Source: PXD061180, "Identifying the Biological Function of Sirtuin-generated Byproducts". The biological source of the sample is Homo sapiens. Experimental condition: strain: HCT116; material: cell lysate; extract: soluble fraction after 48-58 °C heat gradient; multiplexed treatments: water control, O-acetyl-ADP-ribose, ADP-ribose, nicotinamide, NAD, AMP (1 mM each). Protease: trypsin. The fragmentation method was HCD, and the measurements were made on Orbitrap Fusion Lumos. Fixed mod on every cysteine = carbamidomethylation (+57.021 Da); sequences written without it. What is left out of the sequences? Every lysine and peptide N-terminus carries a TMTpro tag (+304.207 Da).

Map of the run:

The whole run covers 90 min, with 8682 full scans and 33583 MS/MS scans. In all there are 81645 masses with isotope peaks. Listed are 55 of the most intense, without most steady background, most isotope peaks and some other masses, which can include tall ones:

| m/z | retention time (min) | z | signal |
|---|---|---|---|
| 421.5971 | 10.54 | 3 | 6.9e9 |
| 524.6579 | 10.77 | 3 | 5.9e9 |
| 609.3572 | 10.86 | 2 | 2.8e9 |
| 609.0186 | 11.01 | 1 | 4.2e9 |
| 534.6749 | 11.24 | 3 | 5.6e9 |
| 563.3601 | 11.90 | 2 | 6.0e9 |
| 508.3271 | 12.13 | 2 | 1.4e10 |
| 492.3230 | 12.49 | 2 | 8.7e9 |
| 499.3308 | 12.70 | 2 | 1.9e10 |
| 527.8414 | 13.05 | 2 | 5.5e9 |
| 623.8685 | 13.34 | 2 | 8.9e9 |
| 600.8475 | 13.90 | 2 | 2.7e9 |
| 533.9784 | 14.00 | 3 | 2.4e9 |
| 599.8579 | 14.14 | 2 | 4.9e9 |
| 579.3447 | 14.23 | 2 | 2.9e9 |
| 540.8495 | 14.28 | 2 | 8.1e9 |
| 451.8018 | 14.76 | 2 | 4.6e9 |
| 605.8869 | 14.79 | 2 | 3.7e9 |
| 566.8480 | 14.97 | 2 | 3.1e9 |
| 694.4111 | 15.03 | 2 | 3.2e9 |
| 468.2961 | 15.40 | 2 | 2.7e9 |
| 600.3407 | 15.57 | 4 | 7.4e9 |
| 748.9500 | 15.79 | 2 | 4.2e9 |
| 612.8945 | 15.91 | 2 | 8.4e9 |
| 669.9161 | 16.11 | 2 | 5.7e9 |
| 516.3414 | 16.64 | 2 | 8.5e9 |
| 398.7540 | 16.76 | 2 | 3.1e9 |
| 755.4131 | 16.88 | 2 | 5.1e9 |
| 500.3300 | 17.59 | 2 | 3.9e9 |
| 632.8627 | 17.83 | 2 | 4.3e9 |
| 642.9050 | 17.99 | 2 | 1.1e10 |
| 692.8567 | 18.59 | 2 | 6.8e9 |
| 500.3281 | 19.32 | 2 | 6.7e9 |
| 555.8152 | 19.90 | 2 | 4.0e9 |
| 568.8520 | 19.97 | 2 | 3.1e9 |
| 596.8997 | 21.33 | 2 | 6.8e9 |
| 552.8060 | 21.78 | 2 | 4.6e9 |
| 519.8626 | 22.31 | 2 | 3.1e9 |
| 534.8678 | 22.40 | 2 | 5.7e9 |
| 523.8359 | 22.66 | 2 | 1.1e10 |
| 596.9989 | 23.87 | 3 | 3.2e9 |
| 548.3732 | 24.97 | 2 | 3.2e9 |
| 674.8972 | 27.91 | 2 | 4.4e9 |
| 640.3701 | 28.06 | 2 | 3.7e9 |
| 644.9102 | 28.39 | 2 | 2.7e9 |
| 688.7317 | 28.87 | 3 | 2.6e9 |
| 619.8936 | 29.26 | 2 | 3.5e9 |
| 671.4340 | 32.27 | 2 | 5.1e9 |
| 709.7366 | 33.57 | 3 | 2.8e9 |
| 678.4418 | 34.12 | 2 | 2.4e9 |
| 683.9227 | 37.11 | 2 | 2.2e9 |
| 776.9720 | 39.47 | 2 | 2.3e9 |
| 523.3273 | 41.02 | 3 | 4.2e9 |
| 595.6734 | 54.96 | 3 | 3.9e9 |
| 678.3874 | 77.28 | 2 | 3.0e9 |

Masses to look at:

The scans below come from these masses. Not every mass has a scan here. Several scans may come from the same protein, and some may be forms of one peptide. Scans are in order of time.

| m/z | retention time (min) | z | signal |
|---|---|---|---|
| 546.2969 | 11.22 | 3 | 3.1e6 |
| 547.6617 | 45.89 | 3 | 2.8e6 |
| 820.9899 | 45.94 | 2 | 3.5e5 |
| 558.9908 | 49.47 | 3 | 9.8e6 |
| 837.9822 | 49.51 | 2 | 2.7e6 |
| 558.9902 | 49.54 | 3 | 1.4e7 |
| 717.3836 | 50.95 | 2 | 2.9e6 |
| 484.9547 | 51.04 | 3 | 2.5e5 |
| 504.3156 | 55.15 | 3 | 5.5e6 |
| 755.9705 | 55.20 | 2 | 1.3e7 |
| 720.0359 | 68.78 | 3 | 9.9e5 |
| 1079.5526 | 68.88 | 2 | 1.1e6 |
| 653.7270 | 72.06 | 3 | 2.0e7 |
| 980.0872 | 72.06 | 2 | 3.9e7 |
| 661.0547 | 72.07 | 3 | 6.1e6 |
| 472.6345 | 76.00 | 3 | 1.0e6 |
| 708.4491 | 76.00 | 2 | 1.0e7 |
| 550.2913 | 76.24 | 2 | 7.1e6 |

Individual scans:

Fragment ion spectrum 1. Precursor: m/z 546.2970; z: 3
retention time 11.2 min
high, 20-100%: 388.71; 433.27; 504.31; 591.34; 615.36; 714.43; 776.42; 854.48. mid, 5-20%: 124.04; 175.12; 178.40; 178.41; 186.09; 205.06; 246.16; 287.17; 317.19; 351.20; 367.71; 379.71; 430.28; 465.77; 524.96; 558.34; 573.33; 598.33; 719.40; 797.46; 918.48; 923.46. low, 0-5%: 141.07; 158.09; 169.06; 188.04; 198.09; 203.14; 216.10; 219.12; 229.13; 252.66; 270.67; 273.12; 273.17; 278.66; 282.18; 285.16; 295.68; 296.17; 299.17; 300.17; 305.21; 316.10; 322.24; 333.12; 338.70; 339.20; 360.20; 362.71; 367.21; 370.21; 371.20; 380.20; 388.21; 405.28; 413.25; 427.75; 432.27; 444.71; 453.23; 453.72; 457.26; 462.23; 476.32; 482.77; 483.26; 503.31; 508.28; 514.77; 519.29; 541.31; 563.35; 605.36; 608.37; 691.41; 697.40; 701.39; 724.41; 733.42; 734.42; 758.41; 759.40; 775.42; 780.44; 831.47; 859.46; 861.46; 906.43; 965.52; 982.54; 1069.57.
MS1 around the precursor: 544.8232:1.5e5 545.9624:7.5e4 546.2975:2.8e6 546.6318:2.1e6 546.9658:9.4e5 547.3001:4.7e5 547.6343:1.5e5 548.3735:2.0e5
Plausible peptides:
* QASQGM(ox)VGQLAAR	0.99
Fragment ions:
- 158.09: y1-NH3
- 175.12: y1
- 186.09: int. QG
- 198.09: int. SQ-H2O
- 205.06: int. GM(ox)
- 216.10: int. SQ
- 229.13: y2-NH3
- 246.16: y2
- 273.12: int. SQG
- 285.16: int. VGQ
- 299.17: int. GQL
- 300.17: y3-NH3
- 305.21: tag ion
- 317.19: y3
- 333.12: int. QGM(ox)
- 370.21: int. GQLA
- 405.28: a1
- 413.25: y4-NH3
- 430.28: y4
- 433.27: b1
- 476.32: a2
- 504.31: b2
- 524.96: prec-CH4SO^3
- 541.31: y5-NH3
- 558.34: y5
- 563.35: a3
- 573.33: b3-H2O
- 591.34: b3
- 598.33: y6-NH3
- 615.36: y6
- 691.41: a4
- 697.40: y7-NH3
- 701.39: b4-H2O
- 714.43: y7
- 719.40: b4
- 758.41: b5-H2O
- 759.40: b5-NH3
- 776.42: b5
- 797.46: y8-CH4SO
- 854.48: y9-CH4SO
- 859.46: b6-CH4SO
- 861.46: y8
- 906.43: b6-NH3
- 918.48: y9
- 923.46: b6
- 982.54: y10-CH4SO
- 1069.57: y11-CH4SO

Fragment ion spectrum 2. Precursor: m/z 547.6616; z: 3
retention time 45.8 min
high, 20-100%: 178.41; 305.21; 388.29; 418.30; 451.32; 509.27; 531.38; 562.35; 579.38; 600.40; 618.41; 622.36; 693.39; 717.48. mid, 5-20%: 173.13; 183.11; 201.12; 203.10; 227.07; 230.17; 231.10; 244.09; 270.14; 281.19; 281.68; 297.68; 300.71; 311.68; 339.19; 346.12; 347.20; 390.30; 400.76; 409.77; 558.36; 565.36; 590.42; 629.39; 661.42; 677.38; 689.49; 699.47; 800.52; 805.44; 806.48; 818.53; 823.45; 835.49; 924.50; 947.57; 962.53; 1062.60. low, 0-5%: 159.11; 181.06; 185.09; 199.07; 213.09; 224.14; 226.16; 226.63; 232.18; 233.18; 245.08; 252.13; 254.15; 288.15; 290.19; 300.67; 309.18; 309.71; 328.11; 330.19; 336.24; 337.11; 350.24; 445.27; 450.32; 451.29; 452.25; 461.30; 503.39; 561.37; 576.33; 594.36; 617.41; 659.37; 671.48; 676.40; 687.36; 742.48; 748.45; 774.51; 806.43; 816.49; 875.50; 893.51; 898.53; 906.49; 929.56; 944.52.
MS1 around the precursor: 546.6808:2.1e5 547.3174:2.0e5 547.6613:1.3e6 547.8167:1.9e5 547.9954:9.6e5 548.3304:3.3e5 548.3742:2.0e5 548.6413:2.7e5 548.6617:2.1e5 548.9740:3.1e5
Plausible peptides:
* LLSVTEDQK	0.99
Fragment ions:
- 173.13: int. LS-CO
- 183.11: int. LS-H2O
- 201.12: int. LS
- 203.10: int. TE-CO
- 213.09: int. TE-H2O
- 226.16: y1^2
- 227.07: int. ED-H2O
- 231.10: int. TE
- 244.09: int. DQ
- 245.08: int. ED
- 270.14: int. SVT-H2O
- 281.68: y2-NH3^2
- 288.15: int. SVT
- 290.19: y2^2
- 305.21: tag ion
- 328.11: int. TED-H2O
- 339.19: y3-NH3^2
- 346.12: int. TED
- 390.30: a1
- 418.30: b1
- 451.32: y1
- 503.39: a2
- 531.38: b2
- 561.37: y2-H2O
- 562.35: y2-NH3
- 579.38: y2
- 590.42: a3
- 600.40: b3-H2O
- 618.41: b3
- 676.40: y3-H2O
- 677.38: y3-NH3
- 689.49: a4
- 699.47: b4-H2O
- 717.48: b4
- 800.52: b5-H2O
- 805.44: y4-H2O
- 806.43: y4-NH3
- 818.53: b5
- 823.45: y4
- 906.49: y5-H2O
- 924.50: y5
- 929.56: b6-H2O
- 947.57: b6
- 1062.60: b7

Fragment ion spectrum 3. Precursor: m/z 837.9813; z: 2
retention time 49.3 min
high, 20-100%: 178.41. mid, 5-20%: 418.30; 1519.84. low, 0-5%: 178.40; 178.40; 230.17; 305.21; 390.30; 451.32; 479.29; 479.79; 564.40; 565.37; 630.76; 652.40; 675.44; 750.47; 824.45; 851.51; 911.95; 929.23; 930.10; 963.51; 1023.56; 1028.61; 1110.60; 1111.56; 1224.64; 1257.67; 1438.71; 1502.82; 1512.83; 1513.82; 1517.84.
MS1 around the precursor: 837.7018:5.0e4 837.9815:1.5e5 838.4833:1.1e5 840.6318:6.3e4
Plausible peptides:
* LFSGDTGEIK	0.99
Fragment ions:
- 305.21: tag ion
- 390.30: a1
- 418.30: b1
- 451.32: y1
- 564.40: y2
- 565.37: b2
- 652.40: b3
- 675.44: y3-H2O
- 750.47: y4
- 824.45: b5
- 851.51: y5
- 1023.56: y7
- 1110.60: y8
- 1111.56: b8
- 1224.64: b9
- 1257.67: y9

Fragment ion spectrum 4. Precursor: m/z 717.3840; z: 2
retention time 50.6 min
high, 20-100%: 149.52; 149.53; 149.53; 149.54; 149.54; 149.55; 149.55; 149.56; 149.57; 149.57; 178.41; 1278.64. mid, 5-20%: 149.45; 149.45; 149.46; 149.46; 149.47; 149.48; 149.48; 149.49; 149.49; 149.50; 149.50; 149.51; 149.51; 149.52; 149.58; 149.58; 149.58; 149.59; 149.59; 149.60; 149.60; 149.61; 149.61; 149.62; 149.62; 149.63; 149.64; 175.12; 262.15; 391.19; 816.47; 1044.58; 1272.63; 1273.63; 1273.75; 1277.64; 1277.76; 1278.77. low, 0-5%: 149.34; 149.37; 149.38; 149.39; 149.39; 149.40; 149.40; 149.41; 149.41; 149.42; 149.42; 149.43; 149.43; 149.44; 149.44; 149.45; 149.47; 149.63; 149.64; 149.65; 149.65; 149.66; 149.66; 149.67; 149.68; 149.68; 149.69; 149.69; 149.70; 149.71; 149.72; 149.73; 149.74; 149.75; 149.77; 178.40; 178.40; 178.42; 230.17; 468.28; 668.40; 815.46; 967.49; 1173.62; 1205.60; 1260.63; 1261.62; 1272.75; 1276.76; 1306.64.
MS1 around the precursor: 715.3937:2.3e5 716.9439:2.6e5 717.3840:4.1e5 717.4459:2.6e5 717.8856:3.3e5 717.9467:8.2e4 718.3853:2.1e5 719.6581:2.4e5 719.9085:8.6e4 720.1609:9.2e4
Plausible peptides:
* YSLFLDESR	0.55
Fragment ions:
- 175.12: y1
- 262.15: y2
- 391.19: y3
- 468.28: b1
- 668.40: b3
- 815.46: b4

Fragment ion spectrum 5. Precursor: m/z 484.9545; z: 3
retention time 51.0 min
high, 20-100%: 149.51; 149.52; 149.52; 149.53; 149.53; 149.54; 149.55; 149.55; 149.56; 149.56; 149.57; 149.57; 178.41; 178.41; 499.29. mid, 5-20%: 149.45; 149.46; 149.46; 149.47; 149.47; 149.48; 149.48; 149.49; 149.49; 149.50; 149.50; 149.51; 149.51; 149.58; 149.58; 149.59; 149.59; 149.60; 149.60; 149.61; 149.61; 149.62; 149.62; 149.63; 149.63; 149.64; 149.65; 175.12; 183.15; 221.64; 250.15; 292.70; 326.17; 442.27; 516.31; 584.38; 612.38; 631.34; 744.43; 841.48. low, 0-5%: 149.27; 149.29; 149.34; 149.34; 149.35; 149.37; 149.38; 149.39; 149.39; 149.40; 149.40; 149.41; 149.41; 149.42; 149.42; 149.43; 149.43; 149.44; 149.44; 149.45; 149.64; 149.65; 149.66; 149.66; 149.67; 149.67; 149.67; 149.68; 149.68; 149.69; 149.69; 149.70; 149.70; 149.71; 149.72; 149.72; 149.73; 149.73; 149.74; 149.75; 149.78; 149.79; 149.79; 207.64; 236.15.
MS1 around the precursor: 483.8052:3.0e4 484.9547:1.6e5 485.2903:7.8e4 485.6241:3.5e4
Plausible peptides:
* HGIPIDLLDR	0.45
* HGIPLDLLDR	0.25
Fragment ions (first sequence):
- 175.12: y1
- 221.64: b1^2
- 250.15: b2^2
- 442.27: b1
- 499.29: b2
- 516.31: y4
- 584.38: a3
- 612.38: b3
- 631.34: y5
- 744.43: y6
- 841.48: y7

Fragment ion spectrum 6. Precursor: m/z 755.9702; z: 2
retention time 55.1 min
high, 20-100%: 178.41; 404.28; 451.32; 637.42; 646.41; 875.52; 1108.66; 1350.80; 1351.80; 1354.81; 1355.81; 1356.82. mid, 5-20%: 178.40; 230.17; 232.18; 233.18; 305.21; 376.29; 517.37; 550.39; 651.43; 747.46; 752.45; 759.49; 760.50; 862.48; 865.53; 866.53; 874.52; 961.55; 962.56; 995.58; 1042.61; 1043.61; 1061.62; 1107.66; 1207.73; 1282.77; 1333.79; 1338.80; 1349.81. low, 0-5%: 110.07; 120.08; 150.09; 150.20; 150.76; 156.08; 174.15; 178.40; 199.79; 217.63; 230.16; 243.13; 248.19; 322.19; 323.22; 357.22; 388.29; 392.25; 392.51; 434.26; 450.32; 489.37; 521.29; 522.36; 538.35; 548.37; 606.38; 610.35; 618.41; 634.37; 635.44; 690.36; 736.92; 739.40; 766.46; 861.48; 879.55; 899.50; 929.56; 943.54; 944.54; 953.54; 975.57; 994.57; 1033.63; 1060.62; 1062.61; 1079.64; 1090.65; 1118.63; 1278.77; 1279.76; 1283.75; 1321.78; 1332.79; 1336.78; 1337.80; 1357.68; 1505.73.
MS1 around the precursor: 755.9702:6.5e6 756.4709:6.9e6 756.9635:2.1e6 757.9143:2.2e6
Plausible peptides:
* VLELDSVK	0.99
Fragment ions:
- 305.21: tag ion
- 376.29: a1
- 404.28: b1
- 451.32: y1
- 489.37: a2
- 517.37: b2
- 550.39: y2
- 618.41: a3
- 637.42: y3
- 646.41: b3
- 747.46: prec-NH3^2
- 752.45: y4
- 759.49: b4
- 865.53: y5
- 874.52: b5
- 943.54: b6-H2O
- 961.55: b6
- 994.57: y6
- 1042.61: b7-H2O
- 1060.62: b7
- 1107.66: y7
Likely interfering peptide: ESILDLSK/2 at m/z 756.96, with b2 521.29, y2 538.35, b3 634.37, y3 651.43, y4 766.46, b5 862.48, y5 879.55, b6 975.57, b7 1062.61

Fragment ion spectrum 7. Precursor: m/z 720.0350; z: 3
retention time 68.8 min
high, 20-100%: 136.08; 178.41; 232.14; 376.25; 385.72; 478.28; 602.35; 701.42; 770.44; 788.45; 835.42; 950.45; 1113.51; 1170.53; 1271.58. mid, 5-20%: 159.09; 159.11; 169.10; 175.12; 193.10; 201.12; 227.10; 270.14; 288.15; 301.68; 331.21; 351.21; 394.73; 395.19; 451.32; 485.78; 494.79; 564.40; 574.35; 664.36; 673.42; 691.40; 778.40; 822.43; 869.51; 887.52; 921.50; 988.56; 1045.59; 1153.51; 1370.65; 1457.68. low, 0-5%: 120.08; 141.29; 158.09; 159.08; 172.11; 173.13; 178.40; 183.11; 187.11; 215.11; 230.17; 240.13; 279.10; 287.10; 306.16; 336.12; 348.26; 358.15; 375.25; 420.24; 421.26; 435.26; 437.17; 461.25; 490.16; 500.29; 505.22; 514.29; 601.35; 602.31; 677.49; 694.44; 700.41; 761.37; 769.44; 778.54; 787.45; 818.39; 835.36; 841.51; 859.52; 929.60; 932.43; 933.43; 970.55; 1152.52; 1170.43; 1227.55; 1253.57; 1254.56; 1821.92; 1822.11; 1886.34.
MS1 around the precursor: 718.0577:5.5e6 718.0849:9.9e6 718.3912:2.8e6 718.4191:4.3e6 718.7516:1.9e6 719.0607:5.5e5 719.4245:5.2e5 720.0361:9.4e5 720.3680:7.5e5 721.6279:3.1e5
Plausible peptides:
* APEVSVTGYDGNWFVGR	0.99
Fragment ions:
- 120.08: imm. F
- 136.08: imm. Y
- 158.09: y1-NH3
- 159.08: int. TG
- 159.09: imm. W
- 159.11: int. VS-CO
- 169.10: int. VS-H2O
- 173.13: int. VT-CO
- 175.12: y1
- 183.11: int. VT-H2O
- 187.11: int. VS
- 201.12: int. VT
- 215.11: y2-NH3
- 227.10: int. PE
- 232.14: y2
- 270.14: int. SVT-H2O
- 279.10: int. YD
- 287.10: int. DGN
- 288.15: int. SVT
- 331.21: y3
- 336.12: int. GYD
- 348.26: a1
- 358.15: int. GNW
- 376.25: b1
- 437.17: int. TGYD
- 461.25: y4-NH3
- 478.28: y4
- 505.22: int. GNWF
- 574.35: a3
- 602.35: b3
- 664.36: y5
- 673.42: a4
- 701.42: b4
- 761.37: y6-NH3
- 770.44: b5-H2O
- 778.40: y6
- 788.45: b5
- 818.39: y7-NH3
- 835.42: y7
- 859.52: a6
- 869.51: b6-H2O
- 887.52: b6
- 932.43: y8-H2O
- 933.43: y8-NH3
- 950.45: y8
- 970.55: b7-H2O
- 988.56: b7
- 1045.59: b8
- 1113.51: y9
- 1152.52: y10-H2O
- 1153.51: y10-NH3
- 1170.53: y10
- 1253.57: y11-H2O
- 1254.56: y11-NH3
- 1271.58: y11
- 1370.65: y12
- 1457.68: y13

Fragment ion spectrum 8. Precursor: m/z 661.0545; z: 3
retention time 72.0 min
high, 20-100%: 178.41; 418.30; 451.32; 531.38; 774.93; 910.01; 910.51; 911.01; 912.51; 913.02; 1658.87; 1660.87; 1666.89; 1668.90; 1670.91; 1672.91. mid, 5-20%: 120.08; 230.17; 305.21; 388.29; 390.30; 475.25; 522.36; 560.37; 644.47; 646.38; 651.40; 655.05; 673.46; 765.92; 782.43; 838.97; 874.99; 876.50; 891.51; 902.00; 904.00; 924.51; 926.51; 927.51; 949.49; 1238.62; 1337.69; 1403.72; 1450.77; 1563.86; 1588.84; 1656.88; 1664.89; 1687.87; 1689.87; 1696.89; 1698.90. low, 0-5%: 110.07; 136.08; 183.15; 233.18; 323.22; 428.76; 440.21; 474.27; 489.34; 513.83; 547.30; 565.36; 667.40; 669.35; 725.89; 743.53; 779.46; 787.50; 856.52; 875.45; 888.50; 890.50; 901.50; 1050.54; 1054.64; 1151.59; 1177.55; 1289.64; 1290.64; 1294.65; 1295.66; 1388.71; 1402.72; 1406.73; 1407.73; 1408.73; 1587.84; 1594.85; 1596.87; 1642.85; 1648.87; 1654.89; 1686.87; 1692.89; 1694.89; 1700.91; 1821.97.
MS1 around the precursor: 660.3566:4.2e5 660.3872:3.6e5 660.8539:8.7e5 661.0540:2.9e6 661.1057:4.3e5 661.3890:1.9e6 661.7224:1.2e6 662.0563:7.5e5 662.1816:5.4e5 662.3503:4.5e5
Plausible peptides:
* LLIVSTTPYSEK + a sodium ion in place of a proton (+21.982 Da) (site open)	0.90
Fragment ions:
- 136.08: imm. Y
- 305.21: tag ion
- 390.30: a1
- 418.30: b1
- 451.32: y1
- 475.25: y5^2
- 531.38: b2
- 644.47: b3
- 655.05: prec-H2O^3
- 669.35: y9^2
- 725.89: y10^2
- 743.53: b4
- 782.43: y11^2
- 949.49: y5
- 1050.54: y6
- 1151.59: y7
- 1238.62: y8
- 1337.69: y9
- 1450.77: y10
- 1563.86: y11

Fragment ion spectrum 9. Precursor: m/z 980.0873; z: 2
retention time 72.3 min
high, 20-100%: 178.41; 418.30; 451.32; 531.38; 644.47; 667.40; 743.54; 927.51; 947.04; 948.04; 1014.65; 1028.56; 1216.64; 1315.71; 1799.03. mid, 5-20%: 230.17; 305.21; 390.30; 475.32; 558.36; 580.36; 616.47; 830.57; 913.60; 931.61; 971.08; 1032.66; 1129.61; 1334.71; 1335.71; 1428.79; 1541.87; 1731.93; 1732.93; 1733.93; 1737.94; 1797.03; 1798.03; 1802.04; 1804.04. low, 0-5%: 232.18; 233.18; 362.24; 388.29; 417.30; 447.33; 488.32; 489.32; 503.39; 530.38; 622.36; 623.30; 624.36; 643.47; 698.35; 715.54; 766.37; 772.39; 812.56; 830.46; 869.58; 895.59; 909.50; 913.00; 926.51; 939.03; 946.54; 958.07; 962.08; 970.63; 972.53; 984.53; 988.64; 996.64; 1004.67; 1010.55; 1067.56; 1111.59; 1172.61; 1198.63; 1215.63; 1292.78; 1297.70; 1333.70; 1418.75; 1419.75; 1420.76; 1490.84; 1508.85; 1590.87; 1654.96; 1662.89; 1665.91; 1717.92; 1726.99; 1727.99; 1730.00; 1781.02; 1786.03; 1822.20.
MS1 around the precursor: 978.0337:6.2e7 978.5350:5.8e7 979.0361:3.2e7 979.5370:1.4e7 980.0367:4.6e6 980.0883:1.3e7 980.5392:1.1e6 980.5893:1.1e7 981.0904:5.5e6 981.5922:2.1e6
Against scan 8, the neutral mass is about 21.98 Da lighter. The peaks in common include scan 8's b1, b2, b3, b4 and y1. Shifted by that mass: scan 8's y5 to 927.51, y6 to 1028.56, y7 to 1129.61, y8 to 1216.64, y9 to 1315.71.
Plausible peptides:
* LLIVSTTPYSEK	0.99
Fragment ions:
- 305.21: tag ion
- 390.30: a1
- 418.30: b1
- 451.32: y1
- 503.39: a2
- 531.38: b2
- 580.36: y2
- 616.47: a3
- 644.47: b3
- 667.40: y3
- 715.54: a4
- 743.54: b4
- 812.56: b5-H2O
- 830.46: y4
- 830.57: b5
- 909.50: y5-H2O
- 913.60: b6-H2O
- 927.51: y5
- 931.61: b6
- 971.08: prec-H2O^2
- 1004.67: a7
- 1010.55: y6-H2O
- 1014.65: b7-H2O
- 1028.56: y6
- 1032.66: b7
- 1111.59: y7-H2O
- 1129.61: y7
- 1198.63: y8-H2O
- 1216.64: y8
- 1292.78: b9
- 1297.70: y9-H2O
- 1315.71: y9
- 1428.79: y10
- 1490.84: b11-H2O
- 1508.85: b11
- 1541.87: y11

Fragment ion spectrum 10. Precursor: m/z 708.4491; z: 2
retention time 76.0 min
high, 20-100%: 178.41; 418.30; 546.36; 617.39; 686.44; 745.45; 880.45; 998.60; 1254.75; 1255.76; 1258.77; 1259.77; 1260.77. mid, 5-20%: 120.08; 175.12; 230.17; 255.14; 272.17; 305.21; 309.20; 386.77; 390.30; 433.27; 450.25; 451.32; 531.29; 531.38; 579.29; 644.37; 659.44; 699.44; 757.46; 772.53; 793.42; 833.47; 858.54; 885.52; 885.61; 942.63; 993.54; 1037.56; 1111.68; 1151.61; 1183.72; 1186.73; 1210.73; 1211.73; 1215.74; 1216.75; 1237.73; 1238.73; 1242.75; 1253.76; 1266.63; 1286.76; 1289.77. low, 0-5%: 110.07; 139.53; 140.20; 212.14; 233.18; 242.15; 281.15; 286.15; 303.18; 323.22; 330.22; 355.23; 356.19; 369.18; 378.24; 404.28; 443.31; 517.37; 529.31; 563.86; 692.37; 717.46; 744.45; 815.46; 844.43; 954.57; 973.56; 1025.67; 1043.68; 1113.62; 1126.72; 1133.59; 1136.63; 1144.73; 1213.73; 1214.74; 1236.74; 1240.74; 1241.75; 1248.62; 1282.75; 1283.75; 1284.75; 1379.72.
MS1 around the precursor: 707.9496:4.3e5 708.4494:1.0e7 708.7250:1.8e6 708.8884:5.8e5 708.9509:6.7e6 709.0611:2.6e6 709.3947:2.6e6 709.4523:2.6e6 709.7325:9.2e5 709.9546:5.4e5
Plausible peptides:
* IIQLLGTTPR	0.99
Fragment ions:
- 175.12: y1
- 255.14: y2-NH3
- 272.17: y2
- 305.21: tag ion
- 355.23: int. IQL
- 356.19: y3-NH3
- 390.30: a1
- 418.30: b1
- 531.29: y5
- 531.38: b2
- 644.37: y6
- 659.44: b3
- 699.44: prec-H2O^2
- 757.46: y7
- 772.53: b4
- 885.52: y8
- 885.61: b5
- 942.63: b6
- 998.60: y9
- 1025.67: b7-H2O
- 1043.68: b7
- 1126.72: b8-H2O
- 1144.73: b8

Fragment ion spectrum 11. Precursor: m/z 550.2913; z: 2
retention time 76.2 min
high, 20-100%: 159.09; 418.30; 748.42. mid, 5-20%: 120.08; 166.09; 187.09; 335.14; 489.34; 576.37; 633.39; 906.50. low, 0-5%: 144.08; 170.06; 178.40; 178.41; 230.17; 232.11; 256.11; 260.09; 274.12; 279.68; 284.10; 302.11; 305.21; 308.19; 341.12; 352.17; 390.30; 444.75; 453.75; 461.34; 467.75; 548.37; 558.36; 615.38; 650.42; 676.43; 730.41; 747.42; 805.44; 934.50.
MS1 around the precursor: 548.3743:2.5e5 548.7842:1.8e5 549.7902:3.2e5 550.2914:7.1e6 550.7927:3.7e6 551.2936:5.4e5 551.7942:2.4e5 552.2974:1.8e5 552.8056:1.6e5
Plausible peptides:
* LASGDWF	0.99
Fragment ions:
- 120.08: imm. F
- 159.09: imm. W
- 166.09: y1
- 260.09: int. SGD
- 274.12: int. DW-CO
- 302.11: int. DW
- 305.21: tag ion
- 352.17: y2
- 390.30: a1
- 418.30: b1
- 461.34: a2
- 489.34: b2
- 548.37: a3
- 558.36: b3-H2O
- 576.37: b3
- 615.38: b4-H2O
- 633.39: b4
- 730.41: b5-H2O
- 748.42: b5
- 906.50: a6
- 934.50: b6

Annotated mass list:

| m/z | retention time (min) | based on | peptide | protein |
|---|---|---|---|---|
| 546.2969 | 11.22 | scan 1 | QASQGM(ox)VGQLAAR | RUVBL2 |
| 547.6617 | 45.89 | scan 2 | LLSVTEDQK | FOCAD |
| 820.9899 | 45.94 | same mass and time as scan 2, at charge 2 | LLSVTEDQK | FOCAD |
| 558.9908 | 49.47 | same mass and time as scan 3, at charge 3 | LFSGDTGEIK | RUVBL2 |
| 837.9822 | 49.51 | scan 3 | LFSGDTGEIK | RUVBL2 |
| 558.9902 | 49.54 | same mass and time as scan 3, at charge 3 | LFSGDTGEIK | RUVBL2 |
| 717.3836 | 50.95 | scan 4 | YSLFLDESR (uncertain) | RUVBL2, if the peptide is right |
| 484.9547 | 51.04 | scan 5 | HGIPIDLLDR (only a guess) | RUVBL2 (or a close relative), if the peptide is right |
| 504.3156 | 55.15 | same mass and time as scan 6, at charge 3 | VLELDSVK | PPP2R1B |
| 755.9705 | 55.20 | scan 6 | VLELDSVK | PPP2R1B |
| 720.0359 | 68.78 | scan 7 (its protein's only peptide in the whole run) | APEVSVTGYDGNWFVGR | NECTIN3 (rests on one peptide) |
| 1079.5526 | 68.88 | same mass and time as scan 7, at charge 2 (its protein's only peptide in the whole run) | APEVSVTGYDGNWFVGR | NECTIN3 (rests on one peptide) |
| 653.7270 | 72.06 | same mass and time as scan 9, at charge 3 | LLIVSTTPYSEK | RUVBL2 |
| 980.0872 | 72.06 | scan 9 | LLIVSTTPYSEK | RUVBL2 |
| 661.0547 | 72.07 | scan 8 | LLIVSTTPYSEK, carrying a sodium ion in place of a proton (+21.982 Da) at an undetermined site | RUVBL2 |
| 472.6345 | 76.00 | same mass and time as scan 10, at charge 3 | IIQLLGTTPR | FOCAD |
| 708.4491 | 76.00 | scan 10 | IIQLLGTTPR | FOCAD |
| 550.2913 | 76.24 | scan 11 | LASGDWF | PPP2R1B |

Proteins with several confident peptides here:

- Scans 1, 3, 8 and 9: 3 peptides of RuvB-like 2 (RUVBL2, Q9Y230). These scans cover residues 41-53, 260-269 and 354-365 of its 463 residues. Scans 4 and 5 may belong here too.
- Scans 2 and 10: 2 peptides of Focadhesin (FOCAD, Q5VW36). These scans cover residues 335-343 and 529-538 of its 1801 residues.
- Scans 6 and 11: 2 peptides of Serine/threonine-protein phosphatase 2A 65 kDa regulatory subunit A beta isoform (PPP2R1B, P30154). These scans cover residues 147-153 and 207-214 of its 601 residues.